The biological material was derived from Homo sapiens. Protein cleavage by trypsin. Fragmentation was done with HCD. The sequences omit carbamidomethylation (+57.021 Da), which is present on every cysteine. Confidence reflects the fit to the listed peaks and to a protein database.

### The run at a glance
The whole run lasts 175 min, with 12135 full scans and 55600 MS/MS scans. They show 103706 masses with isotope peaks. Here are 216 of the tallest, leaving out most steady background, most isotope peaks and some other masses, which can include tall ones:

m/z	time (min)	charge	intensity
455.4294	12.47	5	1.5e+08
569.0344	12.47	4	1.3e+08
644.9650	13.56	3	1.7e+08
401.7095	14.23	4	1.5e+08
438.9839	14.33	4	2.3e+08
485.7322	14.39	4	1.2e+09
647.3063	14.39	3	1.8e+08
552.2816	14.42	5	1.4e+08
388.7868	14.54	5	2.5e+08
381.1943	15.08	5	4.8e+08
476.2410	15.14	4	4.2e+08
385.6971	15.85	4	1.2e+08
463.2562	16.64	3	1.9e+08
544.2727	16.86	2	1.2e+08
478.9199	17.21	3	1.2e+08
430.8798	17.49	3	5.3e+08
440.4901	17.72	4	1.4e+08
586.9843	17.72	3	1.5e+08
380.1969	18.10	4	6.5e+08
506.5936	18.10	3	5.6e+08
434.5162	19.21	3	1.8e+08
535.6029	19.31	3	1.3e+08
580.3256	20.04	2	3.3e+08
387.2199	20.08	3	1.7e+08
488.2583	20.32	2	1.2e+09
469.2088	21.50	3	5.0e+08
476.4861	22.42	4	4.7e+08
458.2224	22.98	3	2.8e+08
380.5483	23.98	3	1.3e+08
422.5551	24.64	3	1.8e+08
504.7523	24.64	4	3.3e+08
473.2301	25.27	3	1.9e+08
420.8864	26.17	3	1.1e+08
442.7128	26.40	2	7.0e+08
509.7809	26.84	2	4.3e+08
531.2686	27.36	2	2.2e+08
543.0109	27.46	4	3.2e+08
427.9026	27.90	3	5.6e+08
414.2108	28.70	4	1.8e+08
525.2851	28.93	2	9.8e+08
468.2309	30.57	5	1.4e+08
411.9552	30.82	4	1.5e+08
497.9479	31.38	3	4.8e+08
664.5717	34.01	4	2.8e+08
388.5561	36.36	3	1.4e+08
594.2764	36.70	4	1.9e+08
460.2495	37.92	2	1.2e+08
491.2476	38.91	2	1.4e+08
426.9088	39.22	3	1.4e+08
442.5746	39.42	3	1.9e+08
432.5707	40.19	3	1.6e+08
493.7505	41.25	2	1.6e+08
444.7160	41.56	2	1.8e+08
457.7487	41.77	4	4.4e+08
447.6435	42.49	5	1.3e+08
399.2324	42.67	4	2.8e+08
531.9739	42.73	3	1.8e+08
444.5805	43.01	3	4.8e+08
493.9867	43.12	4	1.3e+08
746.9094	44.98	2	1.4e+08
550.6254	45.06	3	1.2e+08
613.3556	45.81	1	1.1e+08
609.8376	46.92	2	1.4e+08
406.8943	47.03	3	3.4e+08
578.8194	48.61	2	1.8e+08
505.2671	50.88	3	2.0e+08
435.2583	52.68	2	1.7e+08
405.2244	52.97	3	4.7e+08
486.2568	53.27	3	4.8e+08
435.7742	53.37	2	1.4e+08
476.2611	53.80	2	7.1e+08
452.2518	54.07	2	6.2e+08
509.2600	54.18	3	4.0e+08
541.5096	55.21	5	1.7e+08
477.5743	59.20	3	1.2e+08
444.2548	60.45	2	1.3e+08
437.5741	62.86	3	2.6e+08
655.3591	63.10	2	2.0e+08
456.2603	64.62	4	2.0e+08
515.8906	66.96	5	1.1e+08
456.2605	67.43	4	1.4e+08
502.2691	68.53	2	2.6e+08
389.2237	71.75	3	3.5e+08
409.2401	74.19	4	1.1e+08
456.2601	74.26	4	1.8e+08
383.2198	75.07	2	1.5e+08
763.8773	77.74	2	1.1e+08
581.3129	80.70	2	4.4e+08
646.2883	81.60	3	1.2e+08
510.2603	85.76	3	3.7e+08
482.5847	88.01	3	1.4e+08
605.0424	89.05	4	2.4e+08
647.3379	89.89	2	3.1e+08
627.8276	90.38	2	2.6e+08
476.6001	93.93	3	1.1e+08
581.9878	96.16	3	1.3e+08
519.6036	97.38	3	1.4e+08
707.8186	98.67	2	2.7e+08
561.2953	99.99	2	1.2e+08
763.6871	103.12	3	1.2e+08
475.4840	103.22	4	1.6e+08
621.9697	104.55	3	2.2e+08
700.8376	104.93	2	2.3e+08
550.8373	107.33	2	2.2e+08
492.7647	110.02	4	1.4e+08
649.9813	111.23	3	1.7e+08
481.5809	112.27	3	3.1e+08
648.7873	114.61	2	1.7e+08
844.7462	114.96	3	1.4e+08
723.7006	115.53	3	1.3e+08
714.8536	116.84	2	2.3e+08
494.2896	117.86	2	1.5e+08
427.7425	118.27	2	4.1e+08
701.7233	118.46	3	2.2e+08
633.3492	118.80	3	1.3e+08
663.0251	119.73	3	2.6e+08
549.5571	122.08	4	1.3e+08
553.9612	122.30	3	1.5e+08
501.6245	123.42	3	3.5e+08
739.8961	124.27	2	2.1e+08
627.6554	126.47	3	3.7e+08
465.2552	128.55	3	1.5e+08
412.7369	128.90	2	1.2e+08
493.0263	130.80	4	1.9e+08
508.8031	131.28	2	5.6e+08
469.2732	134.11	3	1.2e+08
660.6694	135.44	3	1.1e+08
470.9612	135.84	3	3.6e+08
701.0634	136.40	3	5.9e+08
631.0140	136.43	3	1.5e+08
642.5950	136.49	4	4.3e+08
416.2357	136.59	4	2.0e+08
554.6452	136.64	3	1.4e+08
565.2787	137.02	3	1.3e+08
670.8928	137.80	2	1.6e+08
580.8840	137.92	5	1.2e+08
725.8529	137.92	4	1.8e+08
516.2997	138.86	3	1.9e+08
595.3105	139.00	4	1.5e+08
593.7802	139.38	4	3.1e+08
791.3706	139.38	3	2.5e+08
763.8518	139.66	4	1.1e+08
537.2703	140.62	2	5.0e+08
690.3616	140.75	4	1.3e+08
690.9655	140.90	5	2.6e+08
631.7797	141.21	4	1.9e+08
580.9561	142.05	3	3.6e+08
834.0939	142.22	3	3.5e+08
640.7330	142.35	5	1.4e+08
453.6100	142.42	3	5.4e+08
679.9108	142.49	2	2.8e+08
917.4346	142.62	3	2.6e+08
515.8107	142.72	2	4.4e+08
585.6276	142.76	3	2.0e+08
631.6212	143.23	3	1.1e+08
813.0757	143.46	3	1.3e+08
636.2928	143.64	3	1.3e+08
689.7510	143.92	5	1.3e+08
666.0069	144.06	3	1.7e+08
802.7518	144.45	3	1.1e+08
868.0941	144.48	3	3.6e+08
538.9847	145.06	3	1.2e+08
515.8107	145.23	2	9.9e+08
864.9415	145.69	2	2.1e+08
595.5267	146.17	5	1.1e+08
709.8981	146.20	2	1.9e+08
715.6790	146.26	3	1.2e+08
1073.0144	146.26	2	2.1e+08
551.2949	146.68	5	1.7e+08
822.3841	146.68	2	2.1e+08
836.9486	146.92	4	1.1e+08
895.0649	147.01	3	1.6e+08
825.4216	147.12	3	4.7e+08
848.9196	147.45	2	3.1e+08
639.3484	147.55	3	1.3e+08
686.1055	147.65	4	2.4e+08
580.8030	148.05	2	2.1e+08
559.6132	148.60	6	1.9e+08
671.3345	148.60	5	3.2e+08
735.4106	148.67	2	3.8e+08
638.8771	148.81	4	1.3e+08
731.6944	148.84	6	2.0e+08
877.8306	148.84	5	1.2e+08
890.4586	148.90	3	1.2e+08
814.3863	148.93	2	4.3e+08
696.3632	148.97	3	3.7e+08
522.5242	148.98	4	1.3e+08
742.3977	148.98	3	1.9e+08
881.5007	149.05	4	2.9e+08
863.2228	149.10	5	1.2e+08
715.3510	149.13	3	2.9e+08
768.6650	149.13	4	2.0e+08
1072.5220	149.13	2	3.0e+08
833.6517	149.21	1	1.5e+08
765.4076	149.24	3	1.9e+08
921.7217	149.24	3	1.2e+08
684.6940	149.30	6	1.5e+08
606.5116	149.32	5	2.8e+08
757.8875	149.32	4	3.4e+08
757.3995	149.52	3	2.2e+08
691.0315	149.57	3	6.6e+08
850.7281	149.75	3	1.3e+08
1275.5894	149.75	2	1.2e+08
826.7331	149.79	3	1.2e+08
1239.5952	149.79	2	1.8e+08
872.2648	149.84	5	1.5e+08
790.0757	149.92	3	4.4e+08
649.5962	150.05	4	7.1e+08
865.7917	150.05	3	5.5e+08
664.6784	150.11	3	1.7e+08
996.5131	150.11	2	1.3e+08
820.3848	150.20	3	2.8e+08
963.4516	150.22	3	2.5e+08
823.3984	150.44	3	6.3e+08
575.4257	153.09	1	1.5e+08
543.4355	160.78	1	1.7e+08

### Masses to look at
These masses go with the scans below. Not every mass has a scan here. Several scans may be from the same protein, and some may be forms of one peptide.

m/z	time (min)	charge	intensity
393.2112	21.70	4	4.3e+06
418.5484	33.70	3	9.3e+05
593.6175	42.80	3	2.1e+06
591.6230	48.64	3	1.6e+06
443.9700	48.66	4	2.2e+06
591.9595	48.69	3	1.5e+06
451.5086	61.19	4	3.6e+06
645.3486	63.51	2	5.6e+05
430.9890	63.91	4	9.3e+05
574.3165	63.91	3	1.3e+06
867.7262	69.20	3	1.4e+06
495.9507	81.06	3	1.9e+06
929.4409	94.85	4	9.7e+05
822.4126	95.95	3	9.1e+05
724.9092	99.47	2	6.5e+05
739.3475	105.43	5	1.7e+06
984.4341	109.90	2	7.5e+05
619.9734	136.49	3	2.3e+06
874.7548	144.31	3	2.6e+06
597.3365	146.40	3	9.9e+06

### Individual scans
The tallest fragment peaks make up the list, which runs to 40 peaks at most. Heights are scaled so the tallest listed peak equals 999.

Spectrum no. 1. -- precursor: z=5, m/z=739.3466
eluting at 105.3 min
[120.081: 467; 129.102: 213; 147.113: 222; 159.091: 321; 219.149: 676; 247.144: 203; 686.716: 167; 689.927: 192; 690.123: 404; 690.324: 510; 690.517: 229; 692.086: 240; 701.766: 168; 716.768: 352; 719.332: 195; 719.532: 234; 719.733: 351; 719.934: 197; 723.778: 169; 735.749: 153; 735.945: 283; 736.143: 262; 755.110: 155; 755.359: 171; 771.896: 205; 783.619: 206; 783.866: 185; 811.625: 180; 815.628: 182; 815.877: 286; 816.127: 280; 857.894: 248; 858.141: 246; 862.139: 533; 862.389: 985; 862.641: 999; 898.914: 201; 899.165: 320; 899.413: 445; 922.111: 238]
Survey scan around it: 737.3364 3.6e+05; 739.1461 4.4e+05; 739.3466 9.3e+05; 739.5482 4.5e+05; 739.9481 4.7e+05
Proposed peptides:
#1 VFWENHDPTQGMRQGNDHGTQYRSAIYPTSAK isolated at M+1 | 0.45
#2 VFWENHDPTQGMRQGN(deam)DHGTQYRSAIYPTSAK | 0.05
#3 VFWEN(deam)HDPTQGMRQGNDHGTQYRSAIYPTSAK | 0.05
#4 something unlisted | 0.45
Deamidation and a 13C precursor both add about 1 Da.
Source protein: Mitochondrial peptide methionine sulfoxide reductase (MSRA, Q9UJ68), if the peptide is right
Fragment annotation, assuming the first: [(120.081, "imm(F)"), (129.102, "y1-H2O"), (147.113, "y1"), (159.091, "imm(W)"), (219.149, "a2"), (247.144, "b2"), (719.332, "y31 5+"), (719.532, "y31 5+ M+1"), (719.733, "y31 5+ M+2"), (719.934, "y31 5+ M+3"), (735.749, "p-NH3 5+"), (735.945, "p-NH3 5+ M+1"), (736.143, "p-NH3 5+ M+2"), (771.896, "y14 2+"), (922.111, "y25 3+")]

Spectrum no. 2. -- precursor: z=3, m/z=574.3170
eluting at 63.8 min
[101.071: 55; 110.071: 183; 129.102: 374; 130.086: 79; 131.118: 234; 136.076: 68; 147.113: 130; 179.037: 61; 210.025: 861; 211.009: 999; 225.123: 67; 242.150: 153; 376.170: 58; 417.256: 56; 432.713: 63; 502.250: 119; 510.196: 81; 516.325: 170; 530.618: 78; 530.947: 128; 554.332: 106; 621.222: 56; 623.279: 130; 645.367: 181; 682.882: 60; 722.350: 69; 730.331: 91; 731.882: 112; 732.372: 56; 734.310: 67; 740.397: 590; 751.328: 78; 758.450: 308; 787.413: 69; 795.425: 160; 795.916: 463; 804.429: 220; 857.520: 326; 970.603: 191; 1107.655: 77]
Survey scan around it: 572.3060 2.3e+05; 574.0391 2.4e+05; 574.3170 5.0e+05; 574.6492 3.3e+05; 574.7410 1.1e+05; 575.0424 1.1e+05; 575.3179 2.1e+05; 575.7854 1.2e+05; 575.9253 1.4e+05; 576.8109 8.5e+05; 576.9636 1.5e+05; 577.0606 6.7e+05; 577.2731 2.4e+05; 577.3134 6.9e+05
Proposed peptides:
#1 IQDEQHLVIEVRNK | 0.99
Source protein: Ubiquitin carboxyl-terminal hydrolase 32 (USP32, Q8NFA0)
Fragment annotation: [(101.071, "imm(Q)"), (110.071, "imm(H)"), (129.102, "y1-H2O"), (130.086, "y1-NH3"), (147.113, "y1"), (225.123, "b2-NH3"), (242.150, "b2"), (376.170, "b6 2+"), (417.256, "y3"), (432.713, "b7 2+"), (510.196, "internal DEQH"), (516.325, "y4"), (554.332, "y9 2+"), (645.367, "y5"), (682.882, "y11 2+"), (731.882, "y12-NH3 2+"), (734.310, "b6-NH3"), (740.397, "y12 2+"), (751.328, "b6"), (758.450, "y6"), (795.425, "y13-H2O 2+"), (795.916, "y13-NH3 2+"), (804.429, "y13 2+"), (857.520, "y7"), (970.603, "y8"), (1107.655, "y9")]

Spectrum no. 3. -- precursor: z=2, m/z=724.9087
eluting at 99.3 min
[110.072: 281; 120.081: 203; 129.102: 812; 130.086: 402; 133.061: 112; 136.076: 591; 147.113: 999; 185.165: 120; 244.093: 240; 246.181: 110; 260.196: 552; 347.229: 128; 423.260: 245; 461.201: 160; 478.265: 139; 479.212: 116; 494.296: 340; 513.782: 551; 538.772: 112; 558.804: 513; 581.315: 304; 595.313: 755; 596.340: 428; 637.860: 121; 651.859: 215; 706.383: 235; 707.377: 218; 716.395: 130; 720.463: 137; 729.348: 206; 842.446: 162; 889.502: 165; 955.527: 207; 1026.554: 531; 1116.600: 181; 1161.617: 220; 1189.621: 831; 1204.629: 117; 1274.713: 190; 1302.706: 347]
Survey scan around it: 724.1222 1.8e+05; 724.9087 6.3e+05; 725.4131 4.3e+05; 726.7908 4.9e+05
Proposed peptides:
#1 KEERADLIAYLK | 0.99
Source protein: Cytochrome c (CYCS, P99999)
Fragment annotation: [(129.102, "y1-H2O"), (130.086, "y1-NH3"), (136.076, "imm(Y)"), (147.113, "y1"), (260.196, "y2"), (423.260, "y3"), (478.265, "b8 2+"), (494.296, "y4"), (513.782, "b9 2+"), (595.313, "b10 2+"), (596.340, "y10 2+"), (651.859, "b11 2+"), (716.395, "p-NH3 2+"), (720.463, "y6"), (729.348, "b6"), (889.502, "y8-NH3"), (955.527, "b8"), (1026.554, "b9"), (1189.621, "b10"), (1274.713, "a11"), (1302.706, "b11")]

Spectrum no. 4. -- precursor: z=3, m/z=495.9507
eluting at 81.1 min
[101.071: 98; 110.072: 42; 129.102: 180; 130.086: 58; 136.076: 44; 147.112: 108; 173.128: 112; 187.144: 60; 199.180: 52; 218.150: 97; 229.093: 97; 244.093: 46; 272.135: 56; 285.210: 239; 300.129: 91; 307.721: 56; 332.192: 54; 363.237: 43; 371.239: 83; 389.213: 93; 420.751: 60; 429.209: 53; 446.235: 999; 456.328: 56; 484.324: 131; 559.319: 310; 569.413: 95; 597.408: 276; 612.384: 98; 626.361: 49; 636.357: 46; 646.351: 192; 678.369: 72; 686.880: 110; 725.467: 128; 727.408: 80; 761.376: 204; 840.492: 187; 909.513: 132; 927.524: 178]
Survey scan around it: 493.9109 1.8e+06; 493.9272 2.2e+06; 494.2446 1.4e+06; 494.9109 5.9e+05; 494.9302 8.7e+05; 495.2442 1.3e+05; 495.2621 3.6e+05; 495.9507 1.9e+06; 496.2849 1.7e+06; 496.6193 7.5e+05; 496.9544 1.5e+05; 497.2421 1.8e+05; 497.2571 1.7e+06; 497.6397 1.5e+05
Proposed peptides:
#1 LTRLLQDSLGGNAK | 0.99
Source protein: Kinesin-like protein KIF3B (KIF3B, O15066) (or a close relative)
Fragment annotation: [(101.071, "imm(Q)"), (129.102, "y1-H2O"), (130.086, "y1-NH3"), (147.112, "y1"), (187.144, "a2"), (218.150, "y2"), (229.093, "internal GGN"), (244.093, "internal QD"), (300.129, "internal GGNA"), (332.192, "y3"), (363.237, "b6 2+"), (371.239, "b3"), (389.213, "y4"), (420.751, "b7 2+"), (429.209, "y5-NH3"), (446.235, "y5"), (456.328, "a4"), (484.324, "b4"), (559.319, "y6"), (569.413, "a5"), (597.408, "b5"), (636.357, "y12 2+"), (646.351, "y7"), (678.369, "y13-NH3 2+"), (686.880, "y13 2+"), (725.467, "b6"), (761.376, "y8"), (840.492, "b7"), (909.513, "b8-H2O"), (927.524, "b8")]

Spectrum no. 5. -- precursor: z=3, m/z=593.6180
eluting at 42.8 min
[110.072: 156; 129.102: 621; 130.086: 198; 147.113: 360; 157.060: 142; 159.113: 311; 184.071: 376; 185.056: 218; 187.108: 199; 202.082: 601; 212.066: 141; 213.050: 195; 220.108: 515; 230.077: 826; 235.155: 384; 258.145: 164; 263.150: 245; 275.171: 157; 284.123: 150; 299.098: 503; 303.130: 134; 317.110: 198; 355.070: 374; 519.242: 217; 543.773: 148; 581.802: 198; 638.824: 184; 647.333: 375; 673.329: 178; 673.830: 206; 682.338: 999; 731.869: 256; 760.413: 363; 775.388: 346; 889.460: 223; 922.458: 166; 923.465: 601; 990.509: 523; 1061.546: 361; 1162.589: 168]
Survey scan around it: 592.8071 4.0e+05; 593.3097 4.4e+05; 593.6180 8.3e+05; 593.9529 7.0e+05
Proposed peptides:
#1 NDSVSNTATEIKDEQK | 0.99
Source protein: Ankyrin repeat domain-containing protein 36C (ANKRD36C, Q5JPF3)
Fragment annotation: [(129.102, "y1-H2O"), (130.086, "y1-NH3"), (147.113, "y1"), (159.113, "internal SV-CO"), (187.108, "internal SV"), (202.082, "a2"), (212.066, "b2-H2O"), (213.050, "b2-NH3"), (230.077, "b2"), (258.145, "y2-NH3"), (275.171, "y2"), (299.098, "b3-H2O"), (303.130, "internal SNT"), (317.110, "b3"), (519.242, "y4"), (581.802, "y10 2+"), (638.824, "y11 2+"), (647.333, "y5"), (673.329, "y12-H2O 2+"), (673.830, "y12-NH3 2+"), (682.338, "y12 2+"), (731.869, "y13 2+"), (760.413, "y6"), (775.388, "y14 2+"), (889.460, "y7"), (990.509, "y8"), (1061.546, "y9"), (1162.589, "y10")]

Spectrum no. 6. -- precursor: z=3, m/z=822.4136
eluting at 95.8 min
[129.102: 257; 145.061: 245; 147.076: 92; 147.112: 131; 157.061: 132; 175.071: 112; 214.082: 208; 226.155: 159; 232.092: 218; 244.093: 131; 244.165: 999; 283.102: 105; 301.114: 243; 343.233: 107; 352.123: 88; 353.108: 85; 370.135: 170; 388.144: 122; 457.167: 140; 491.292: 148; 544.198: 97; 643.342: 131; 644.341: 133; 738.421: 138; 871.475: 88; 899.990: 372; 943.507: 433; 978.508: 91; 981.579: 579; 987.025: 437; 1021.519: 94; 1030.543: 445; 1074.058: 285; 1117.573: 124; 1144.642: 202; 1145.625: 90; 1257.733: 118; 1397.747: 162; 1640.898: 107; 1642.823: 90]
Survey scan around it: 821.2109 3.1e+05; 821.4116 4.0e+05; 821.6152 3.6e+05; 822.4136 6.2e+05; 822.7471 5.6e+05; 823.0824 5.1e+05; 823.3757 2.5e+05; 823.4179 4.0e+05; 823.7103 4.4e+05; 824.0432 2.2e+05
Proposed peptides:
#1 SGSSSSSSGTPASQLYPQSRGLVPK | 0.99
Source protein: Kinesin-like protein KIF3B (KIF3B, O15066)
Fragment annotation: [(129.102, "y1-H2O"), (145.061, "b2"), (147.076, "internal SS-CO"), (147.112, "y1"), (157.061, "internal SS-H2O"), (175.071, "internal SS"), (214.082, "b3-H2O"), (226.155, "y2-H2O"), (232.092, "b3"), (244.165, "y2"), (301.114, "b4-H2O"), (343.233, "y3"), (388.144, "b5-H2O"), (491.292, "y9 2+"), (871.475, "y16 2+"), (899.990, "y17 2+"), (943.507, "y18 2+"), (978.508, "y19-NH3 2+"), (981.579, "y9"), (987.025, "y19 2+"), (1030.543, "y20 2+"), (1074.058, "y21 2+"), (1117.573, "y22 2+"), (1144.642, "y10"), (1257.733, "y11"), (1640.898, "y15")]

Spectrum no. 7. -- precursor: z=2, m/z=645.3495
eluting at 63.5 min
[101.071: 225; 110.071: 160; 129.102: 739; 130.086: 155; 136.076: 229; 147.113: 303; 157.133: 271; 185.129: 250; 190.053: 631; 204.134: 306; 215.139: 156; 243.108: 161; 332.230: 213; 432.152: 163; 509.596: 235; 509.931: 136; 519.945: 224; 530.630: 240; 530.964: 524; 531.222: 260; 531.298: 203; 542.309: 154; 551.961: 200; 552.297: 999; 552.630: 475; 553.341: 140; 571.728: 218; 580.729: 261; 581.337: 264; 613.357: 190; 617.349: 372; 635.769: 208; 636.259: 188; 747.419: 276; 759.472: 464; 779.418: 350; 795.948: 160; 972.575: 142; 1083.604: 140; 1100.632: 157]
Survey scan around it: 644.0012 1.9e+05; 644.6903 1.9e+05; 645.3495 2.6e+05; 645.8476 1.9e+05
Proposed peptides:
#1 (ac)-M(ox)QNVINTVKGK | 0.99
Source protein: Ubiquitin-like-conjugating enzyme ATG3 (ATG3, Q9NT62)
Fragment annotation: [(101.071, "imm(Q)"), (129.102, "y1-H2O"), (130.086, "y1-NH3"), (147.113, "y1"), (190.053, "b1"), (204.134, "y2"), (332.230, "y3"), (432.152, "b3"), (531.222, "b4"), (542.309, "y10-NH3 2+"), (759.472, "y7"), (972.575, "y9"), (1083.604, "y10-NH3"), (1100.632, "y10")]

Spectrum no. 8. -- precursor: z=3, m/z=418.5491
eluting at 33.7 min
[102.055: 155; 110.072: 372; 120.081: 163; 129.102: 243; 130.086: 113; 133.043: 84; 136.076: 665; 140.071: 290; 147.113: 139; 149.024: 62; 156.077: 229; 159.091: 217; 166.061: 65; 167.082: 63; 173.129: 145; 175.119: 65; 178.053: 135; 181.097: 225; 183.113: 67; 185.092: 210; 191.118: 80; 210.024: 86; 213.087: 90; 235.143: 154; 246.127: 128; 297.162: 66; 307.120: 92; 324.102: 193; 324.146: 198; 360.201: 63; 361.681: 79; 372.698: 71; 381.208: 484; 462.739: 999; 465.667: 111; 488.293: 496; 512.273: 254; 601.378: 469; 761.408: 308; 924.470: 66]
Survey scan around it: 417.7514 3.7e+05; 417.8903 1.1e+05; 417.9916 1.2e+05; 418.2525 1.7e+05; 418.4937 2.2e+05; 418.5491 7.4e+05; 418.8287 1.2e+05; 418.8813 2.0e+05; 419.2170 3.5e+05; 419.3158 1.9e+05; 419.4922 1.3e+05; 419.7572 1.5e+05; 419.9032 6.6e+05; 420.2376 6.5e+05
Proposed peptides:
#1 ETVYCIGQRK | 0.99
Source protein: SH2/SH3 adapter protein NCK1 (NCK1, P16333)
Fragment annotation: [(102.055, "a1"), (129.102, "y1-H2O"), (130.086, "y1-NH3"), (133.043, "imm(C(cam))"), (136.076, "imm(Y)"), (147.113, "y1"), (213.087, "b2-H2O"), (324.102, "internal YC"), (372.698, "y6-NH3 2+"), (381.208, "y6 2+"), (462.739, "y7 2+"), (488.293, "y4"), (512.273, "y8 2+"), (601.378, "y5"), (761.408, "y6"), (924.470, "y7")]

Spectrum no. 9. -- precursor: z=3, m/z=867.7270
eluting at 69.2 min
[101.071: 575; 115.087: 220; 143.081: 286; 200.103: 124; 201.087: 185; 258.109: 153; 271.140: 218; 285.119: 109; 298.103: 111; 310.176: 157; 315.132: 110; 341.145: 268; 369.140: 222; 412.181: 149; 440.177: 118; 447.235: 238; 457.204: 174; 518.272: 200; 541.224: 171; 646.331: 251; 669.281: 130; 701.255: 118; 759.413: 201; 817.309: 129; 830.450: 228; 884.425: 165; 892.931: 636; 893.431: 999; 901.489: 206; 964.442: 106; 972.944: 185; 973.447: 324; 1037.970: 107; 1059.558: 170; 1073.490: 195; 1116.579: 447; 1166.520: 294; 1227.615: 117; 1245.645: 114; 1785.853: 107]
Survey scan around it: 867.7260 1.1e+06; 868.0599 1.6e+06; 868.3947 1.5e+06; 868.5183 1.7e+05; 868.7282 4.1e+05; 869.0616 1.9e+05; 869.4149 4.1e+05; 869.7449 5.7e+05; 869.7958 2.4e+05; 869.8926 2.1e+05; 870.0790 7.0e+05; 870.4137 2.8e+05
Proposed peptides:
#1 AAQGEAECPGGEAEQGGTAAIQAHYK | 0.99
Source protein: Transcription factor SOX-10 (SOX10, P56693)
Fragment annotation: [(101.071, "imm(Q)"), (115.087, "a2"), (143.081, "b2"), (200.103, "internal AQ"), (201.087, "internal EA"), (258.109, "internal EQ"), (271.140, "b3"), (310.176, "y2"), (315.132, "internal QGE"), (341.145, "internal PGGE"), (412.181, "internal PGGEA"), (440.177, "b5-NH3"), (447.235, "y3"), (457.204, "b5"), (518.272, "y4"), (541.224, "internal PGGEAE"), (646.331, "y5"), (759.413, "y6"), (817.309, "b8"), (830.450, "y7"), (884.425, "y18-NH3 2+"), (892.931, "y18 2+"), (893.431, "y18 2+ M+1"), (901.489, "y8"), (972.944, "y19 2+"), (973.447, "y19 2+ M+1"), (1059.558, "y10"), (1116.579, "y11"), (1227.615, "y12-NH3")]

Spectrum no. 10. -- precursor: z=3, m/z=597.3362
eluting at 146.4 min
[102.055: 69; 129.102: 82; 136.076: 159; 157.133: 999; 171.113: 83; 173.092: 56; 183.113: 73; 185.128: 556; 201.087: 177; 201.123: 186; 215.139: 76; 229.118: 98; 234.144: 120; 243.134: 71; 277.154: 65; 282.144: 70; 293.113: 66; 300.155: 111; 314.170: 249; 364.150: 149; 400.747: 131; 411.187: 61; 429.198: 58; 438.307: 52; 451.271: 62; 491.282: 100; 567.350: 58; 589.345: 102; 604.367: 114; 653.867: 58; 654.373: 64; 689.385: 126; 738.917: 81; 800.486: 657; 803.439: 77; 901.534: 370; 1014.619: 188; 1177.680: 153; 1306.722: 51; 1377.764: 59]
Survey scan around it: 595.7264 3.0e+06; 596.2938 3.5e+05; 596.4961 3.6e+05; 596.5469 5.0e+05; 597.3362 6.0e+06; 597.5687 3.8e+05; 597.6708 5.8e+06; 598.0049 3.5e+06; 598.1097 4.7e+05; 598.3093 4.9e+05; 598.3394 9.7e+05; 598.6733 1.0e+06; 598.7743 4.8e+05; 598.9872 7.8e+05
Proposed peptides:
#1 ALEVAEYLTPVLKESK | 0.99
Source protein: Ubiquitin-like-conjugating enzyme ATG3 (ATG3, Q9NT62)
Fragment annotation: [(102.055, "imm(E)"), (129.102, "y1-H2O"), (136.076, "imm(Y)"), (157.133, "a2"), (171.113, "internal VA"), (173.092, "y3-H2O 2+"), (185.128, "b2"), (201.087, "internal AE"), (201.123, "internal EV-CO"), (215.139, "internal LT"), (229.118, "internal EV"), (234.144, "y2"), (243.134, "internal LE"), (277.154, "internal YL"), (282.144, "internal EVA-H2O"), (293.113, "internal EY"), (300.155, "internal EVA"), (314.170, "b3"), (364.150, "internal AEY"), (400.747, "y7 2+"), (429.198, "internal EVAE"), (438.307, "internal PVLK"), (451.271, "y8 2+"), (491.282, "y4"), (567.350, "internal PVLKE"), (589.345, "y10 2+"), (604.367, "y5"), (653.867, "y11 2+"), (654.373, "y11 2+ M+1"), (689.385, "y12 2+"), (738.917, "y13 2+"), (800.486, "y7"), (803.439, "y14 2+"), (901.534, "y8"), (1014.619, "y9"), (1177.680, "y10"), (1306.722, "y11"), (1377.764, "y12")]

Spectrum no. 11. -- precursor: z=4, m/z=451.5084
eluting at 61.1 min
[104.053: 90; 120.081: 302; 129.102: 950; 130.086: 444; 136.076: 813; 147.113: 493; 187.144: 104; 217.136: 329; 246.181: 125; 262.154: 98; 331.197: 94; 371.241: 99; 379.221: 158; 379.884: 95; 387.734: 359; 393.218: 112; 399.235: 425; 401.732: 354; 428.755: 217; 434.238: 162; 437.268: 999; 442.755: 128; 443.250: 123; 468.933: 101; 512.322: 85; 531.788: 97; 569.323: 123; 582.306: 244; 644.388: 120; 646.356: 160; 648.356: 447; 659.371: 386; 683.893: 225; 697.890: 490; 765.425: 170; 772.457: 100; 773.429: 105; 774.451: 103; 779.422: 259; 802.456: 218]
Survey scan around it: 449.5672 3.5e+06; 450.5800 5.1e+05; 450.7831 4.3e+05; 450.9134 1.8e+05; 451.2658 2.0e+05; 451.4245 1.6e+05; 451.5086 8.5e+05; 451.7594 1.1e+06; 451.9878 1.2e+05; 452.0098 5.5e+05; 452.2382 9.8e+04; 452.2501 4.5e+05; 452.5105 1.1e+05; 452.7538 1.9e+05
Proposed peptides:
#1 RLELKERPDTGVYVK | 0.99
Source protein: Kinesin-like protein KIF3B (KIF3B, O15066)
Fragment annotation: [(129.102, "y1-H2O"), (130.086, "y1-NH3"), (136.076, "imm(Y)"), (147.113, "y1"), (246.181, "y2"), (371.241, "a3"), (379.884, "b9 3+"), (399.235, "b3"), (468.933, "y12 3+"), (512.322, "b4"), (569.323, "b9 2+"), (582.306, "y10 2+"), (646.356, "y11 2+"), (648.356, "b11 2+"), (697.890, "b12 2+"), (779.422, "b13 2+")]

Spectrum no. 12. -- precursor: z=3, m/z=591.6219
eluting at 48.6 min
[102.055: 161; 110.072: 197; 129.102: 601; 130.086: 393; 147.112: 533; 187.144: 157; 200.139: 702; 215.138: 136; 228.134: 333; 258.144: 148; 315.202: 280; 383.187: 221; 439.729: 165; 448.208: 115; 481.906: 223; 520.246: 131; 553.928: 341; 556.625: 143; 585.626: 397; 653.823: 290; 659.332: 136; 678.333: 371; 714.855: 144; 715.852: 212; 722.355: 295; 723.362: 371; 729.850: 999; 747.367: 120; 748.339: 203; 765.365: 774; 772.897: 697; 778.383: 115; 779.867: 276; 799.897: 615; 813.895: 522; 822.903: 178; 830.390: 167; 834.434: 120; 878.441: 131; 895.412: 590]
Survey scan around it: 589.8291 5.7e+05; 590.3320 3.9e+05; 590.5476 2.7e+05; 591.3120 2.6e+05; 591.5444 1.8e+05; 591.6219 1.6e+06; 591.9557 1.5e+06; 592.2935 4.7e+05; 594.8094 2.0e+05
Proposed peptides:
#1 LTDHGLEEISSCRQK | 0.99
Source protein: STAM-binding protein (STAMBP, O95630)
Fragment annotation: [(102.055, "imm(E)"), (110.072, "imm(H)"), (129.102, "y1-H2O"), (130.086, "y1-NH3"), (147.112, "y1"), (187.144, "a2"), (215.138, "b2"), (258.144, "y2-NH3"), (383.187, "y6 2+"), (439.729, "y7 2+"), (448.208, "b8 2+"), (481.906, "y12 3+"), (520.246, "y13 3+"), (553.928, "y14 3+"), (653.823, "y11 2+"), (678.333, "y5"), (722.355, "y12 2+"), (748.339, "y6-NH3"), (765.365, "y6"), (779.867, "y13 2+"), (830.390, "y14 2+"), (878.441, "y7"), (895.412, "b8")]

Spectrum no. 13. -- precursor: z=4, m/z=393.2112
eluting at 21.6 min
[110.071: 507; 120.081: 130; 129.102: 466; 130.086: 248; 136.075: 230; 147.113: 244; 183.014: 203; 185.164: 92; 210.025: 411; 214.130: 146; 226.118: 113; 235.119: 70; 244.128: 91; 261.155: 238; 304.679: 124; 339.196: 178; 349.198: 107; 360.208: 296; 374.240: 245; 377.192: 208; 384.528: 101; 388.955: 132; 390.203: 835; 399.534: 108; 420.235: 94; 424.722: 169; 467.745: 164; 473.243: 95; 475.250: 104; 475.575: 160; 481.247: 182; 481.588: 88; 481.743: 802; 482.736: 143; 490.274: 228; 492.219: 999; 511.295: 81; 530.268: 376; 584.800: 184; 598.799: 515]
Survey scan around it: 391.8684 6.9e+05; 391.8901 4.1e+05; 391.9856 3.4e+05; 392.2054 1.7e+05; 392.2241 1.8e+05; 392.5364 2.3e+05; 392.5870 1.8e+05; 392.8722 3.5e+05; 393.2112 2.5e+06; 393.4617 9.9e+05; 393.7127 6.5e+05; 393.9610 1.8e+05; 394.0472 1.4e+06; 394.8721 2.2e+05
Proposed peptides:
#1 RGYDVTRNPHLNK | 0.99
Source protein: NADP-dependent malic enzyme, mitochondrial (ME3, Q16798)
Fragment annotation: [(110.071, "imm(H)"), (129.102, "y1-H2O"), (130.086, "y1-NH3"), (136.075, "imm(Y)"), (147.113, "y1"), (214.130, "b2"), (235.119, "internal PH"), (244.128, "y2-NH3"), (261.155, "y2"), (304.679, "y5 2+"), (349.198, "a3"), (360.208, "y9 3+"), (374.240, "y3"), (377.192, "b3"), (388.955, "p-NH3 4+"), (399.534, "b10 3+"), (424.722, "b7 2+"), (481.743, "b8 2+"), (490.274, "y8 2+"), (492.219, "b4"), (511.295, "y4"), (530.268, "b9 2+"), (598.799, "b10 2+")]

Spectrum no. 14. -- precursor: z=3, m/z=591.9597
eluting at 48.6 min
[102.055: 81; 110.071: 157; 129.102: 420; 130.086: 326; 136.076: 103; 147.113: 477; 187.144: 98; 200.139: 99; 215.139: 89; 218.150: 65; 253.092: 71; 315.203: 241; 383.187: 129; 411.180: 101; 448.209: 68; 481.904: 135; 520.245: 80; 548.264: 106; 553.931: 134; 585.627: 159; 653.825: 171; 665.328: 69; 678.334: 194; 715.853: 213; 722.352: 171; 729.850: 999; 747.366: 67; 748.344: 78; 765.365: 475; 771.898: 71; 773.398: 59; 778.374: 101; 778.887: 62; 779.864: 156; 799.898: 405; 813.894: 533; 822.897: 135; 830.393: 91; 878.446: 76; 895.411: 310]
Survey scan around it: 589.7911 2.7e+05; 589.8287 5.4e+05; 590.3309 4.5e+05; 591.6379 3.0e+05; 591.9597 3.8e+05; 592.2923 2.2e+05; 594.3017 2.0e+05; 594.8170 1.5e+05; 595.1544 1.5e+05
Proposed peptides:
#1 LTDHGLEEISSCRQK isolated at M+1 | 0.99
Source protein: STAM-binding protein (STAMBP, O95630)
Fragment annotation: [(102.055, "imm(E)"), (110.071, "imm(H)"), (129.102, "y1-H2O"), (130.086, "y1-NH3"), (147.113, "y1"), (187.144, "a2"), (215.139, "b2"), (253.092, "internal DH"), (383.187, "y6 2+"), (448.209, "b8 2+"), (481.904, "y12 3+"), (520.245, "y13 3+"), (548.264, "b10 2+"), (553.931, "y14 3+"), (585.627, "p-H2O 3+"), (653.825, "y11 2+"), (678.334, "y5"), (722.352, "y12 2+"), (747.366, "y6-H2O"), (748.344, "y6-NH3"), (765.365, "y6"), (779.864, "y13 2+"), (830.393, "y14 2+"), (878.446, "y7"), (895.411, "b8")]

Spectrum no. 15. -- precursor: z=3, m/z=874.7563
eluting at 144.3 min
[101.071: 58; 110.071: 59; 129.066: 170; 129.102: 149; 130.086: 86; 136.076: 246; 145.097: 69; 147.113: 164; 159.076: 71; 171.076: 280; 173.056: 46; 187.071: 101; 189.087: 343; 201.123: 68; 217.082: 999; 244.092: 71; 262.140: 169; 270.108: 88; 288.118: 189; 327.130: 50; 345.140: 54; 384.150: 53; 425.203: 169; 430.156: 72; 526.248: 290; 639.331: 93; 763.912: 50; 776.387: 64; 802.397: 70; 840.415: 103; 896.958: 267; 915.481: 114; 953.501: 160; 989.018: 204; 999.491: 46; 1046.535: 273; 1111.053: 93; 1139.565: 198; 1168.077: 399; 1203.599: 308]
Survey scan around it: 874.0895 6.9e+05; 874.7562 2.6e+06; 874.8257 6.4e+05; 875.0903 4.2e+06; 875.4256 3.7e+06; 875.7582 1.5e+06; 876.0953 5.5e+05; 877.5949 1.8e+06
Proposed peptides:
#1 TDAGGEDAILQTRTYDLYITYDK | 0.99
Source protein: Ubiquitin-like-conjugating enzyme ATG3 (ATG3, Q9NT62)
Fragment annotation: [(101.071, "imm(Q)"), (129.066, "internal AG"), (129.102, "y1-H2O"), (130.086, "y1-NH3"), (136.076, "imm(Y)"), (147.113, "y1"), (159.076, "internal DA-CO"), (187.071, "internal DA"), (189.087, "a2"), (217.082, "b2"), (244.092, "internal DAG"), (262.140, "y2"), (270.108, "b3-H2O"), (288.118, "b3"), (327.130, "b4-H2O"), (345.140, "b4"), (384.150, "b5-H2O"), (425.203, "y3"), (526.248, "y4"), (639.331, "y5"), (776.387, "y12 2+"), (802.397, "y6"), (840.415, "y13 2+"), (896.958, "y14 2+"), (915.481, "y7"), (953.501, "y15 2+"), (989.018, "y16 2+"), (1046.535, "y17 2+"), (1111.053, "y18 2+"), (1139.565, "y19 2+"), (1168.077, "y20 2+"), (1203.599, "y21 2+")]

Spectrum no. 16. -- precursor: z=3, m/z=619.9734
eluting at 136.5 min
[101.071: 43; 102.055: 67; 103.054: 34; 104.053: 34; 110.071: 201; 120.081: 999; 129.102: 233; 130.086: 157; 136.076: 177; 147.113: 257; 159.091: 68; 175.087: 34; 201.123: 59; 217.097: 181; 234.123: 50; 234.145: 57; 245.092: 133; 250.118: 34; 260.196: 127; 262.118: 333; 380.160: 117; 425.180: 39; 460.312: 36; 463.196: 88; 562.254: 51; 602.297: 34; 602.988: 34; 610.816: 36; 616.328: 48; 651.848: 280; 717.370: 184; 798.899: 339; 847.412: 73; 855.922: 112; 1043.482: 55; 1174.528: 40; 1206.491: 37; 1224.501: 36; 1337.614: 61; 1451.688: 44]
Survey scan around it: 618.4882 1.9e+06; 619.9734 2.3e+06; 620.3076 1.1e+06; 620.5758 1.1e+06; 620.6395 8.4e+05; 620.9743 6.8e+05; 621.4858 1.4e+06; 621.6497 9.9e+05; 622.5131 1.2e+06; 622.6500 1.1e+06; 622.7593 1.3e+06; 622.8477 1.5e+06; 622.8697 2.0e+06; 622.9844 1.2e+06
Proposed peptides:
#1 FNYMAEREDELSLIK | 0.99
Source protein: SH2/SH3 adapter protein NCK1 (NCK1, P16333)
Fragment annotation: [(102.055, "imm(E)"), (104.053, "imm(M)"), (120.081, "imm(F)"), (129.102, "y1-H2O"), (130.086, "y1-NH3"), (136.076, "imm(Y)"), (147.113, "y1"), (201.123, "internal LS"), (234.123, "a2"), (245.092, "b2-NH3"), (260.196, "y2"), (262.118, "b2"), (425.180, "b3"), (460.312, "y4"), (616.328, "y10 2+"), (651.848, "y11 2+"), (717.370, "y12 2+"), (798.899, "y13 2+"), (855.922, "y14 2+")]

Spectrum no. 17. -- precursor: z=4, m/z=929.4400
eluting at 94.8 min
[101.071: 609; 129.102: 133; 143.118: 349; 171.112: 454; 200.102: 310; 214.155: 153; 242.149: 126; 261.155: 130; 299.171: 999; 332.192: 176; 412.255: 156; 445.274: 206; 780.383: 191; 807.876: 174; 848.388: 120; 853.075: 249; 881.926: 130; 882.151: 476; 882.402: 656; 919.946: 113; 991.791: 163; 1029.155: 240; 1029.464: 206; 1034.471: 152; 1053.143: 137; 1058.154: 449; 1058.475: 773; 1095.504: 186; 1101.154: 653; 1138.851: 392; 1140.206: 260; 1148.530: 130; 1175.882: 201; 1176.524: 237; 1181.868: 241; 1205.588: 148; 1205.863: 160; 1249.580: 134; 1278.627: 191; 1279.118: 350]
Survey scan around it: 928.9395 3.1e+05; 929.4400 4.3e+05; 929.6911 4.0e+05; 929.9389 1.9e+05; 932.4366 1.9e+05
Proposed peptides: unassigned
Several fragments fit a peptide of similar m/z: VAQLEAQCQEPCKDTVQIHDITGKDCQDIANK, charge 4, m/z 928.94; its peaks: b2 171.112, y2 261.155, b3 299.171, y3 332.192, b4 412.255, y4 445.274, y7 848.388, y10 1148.530, y11 1249.580

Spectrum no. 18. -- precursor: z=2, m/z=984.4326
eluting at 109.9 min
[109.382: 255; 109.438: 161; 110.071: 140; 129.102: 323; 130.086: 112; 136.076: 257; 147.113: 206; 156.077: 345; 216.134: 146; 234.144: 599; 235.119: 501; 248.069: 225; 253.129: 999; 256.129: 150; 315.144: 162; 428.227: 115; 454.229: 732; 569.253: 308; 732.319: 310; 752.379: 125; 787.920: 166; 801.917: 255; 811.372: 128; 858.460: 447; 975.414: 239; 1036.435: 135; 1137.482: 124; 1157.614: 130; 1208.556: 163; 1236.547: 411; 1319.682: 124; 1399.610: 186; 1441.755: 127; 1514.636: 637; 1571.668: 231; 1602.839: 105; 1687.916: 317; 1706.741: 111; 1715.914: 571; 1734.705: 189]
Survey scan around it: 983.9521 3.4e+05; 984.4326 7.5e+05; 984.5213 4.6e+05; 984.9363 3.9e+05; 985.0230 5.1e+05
Proposed peptides:
#1 SCVPRCFETVYDGYSK | 0.99
Source protein: Ly-6/neurotoxin-like protein 1 (LYNX1, P0DP58)
Fragment annotation: [(129.102, "y1-H2O"), (130.086, "y1-NH3"), (136.076, "imm(Y)"), (147.113, "y1"), (216.134, "y2-H2O"), (234.144, "y2"), (248.069, "b2"), (454.229, "y4"), (569.253, "y5"), (732.319, "y6"), (811.372, "y13 2+"), (1036.435, "b8"), (1137.482, "b9"), (1208.556, "y10"), (1236.547, "b10"), (1399.610, "b11"), (1514.636, "b12"), (1571.668, "b13")]

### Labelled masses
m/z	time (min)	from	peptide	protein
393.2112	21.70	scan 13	RGYDVTRNPHLNK	ME3
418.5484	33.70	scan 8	ETVYCIGQRK	NCK1
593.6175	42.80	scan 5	NDSVSNTATEIKDEQK	ANKRD36C
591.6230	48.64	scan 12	LTDHGLEEISSCRQK	STAMBP
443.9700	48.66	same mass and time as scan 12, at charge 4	LTDHGLEEISSCRQK	STAMBP
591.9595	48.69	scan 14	LTDHGLEEISSCRQK isolated at M+1	STAMBP
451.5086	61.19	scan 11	RLELKERPDTGVYVK	KIF3B
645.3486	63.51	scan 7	(ac)-M(ox)QNVINTVKGK	ATG3
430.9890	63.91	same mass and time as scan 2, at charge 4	IQDEQHLVIEVRNK	USP32
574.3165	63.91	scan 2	IQDEQHLVIEVRNK	USP32
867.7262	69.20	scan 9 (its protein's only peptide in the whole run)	AAQGEAECPGGEAEQGGTAAIQAHYK	SOX10 (rests on one peptide)
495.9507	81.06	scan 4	LTRLLQDSLGGNAK	KIF3B (or a close relative)
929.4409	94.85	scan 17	not assigned	-
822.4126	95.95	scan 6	SGSSSSSSGTPASQLYPQSRGLVPK	KIF3B
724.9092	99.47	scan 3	KEERADLIAYLK	CYCS
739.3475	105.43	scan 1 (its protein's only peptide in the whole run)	VFWENHDPTQGMRQGNDHGTQYRSAIYPTSAK isolated at M+1 (only a guess)	MSRA, if the peptide is right (rests on one peptide)
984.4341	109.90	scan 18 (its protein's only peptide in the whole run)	SCVPRCFETVYDGYSK	LYNX1 (rests on one peptide)
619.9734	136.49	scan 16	FNYMAEREDELSLIK	NCK1
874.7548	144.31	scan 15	TDAGGEDAILQTRTYDLYITYDK	ATG3
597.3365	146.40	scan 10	ALEVAEYLTPVLKESK	ATG3

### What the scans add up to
- Scans 4, 6 and 11: 3 peptides of Kinesin-like protein KIF3B (KIF3B, O15066). These scans cover residues 163-177, 297-310 and 723-747 of its 747 residues. 1 of the peptides could also come from a close relative.
- Scans 7, 10 and 15: 3 peptides of Ubiquitin-like-conjugating enzyme ATG3 (ATG3, Q9NT62). These scans cover residues 1-27 and 186-208 of its 314 residues.
- Scans 8 and 16: 2 peptides of SH2/SH3 adapter protein NCK1 (NCK1, P16333). These scans cover residues 115-129 and 336-345 of its 377 residues.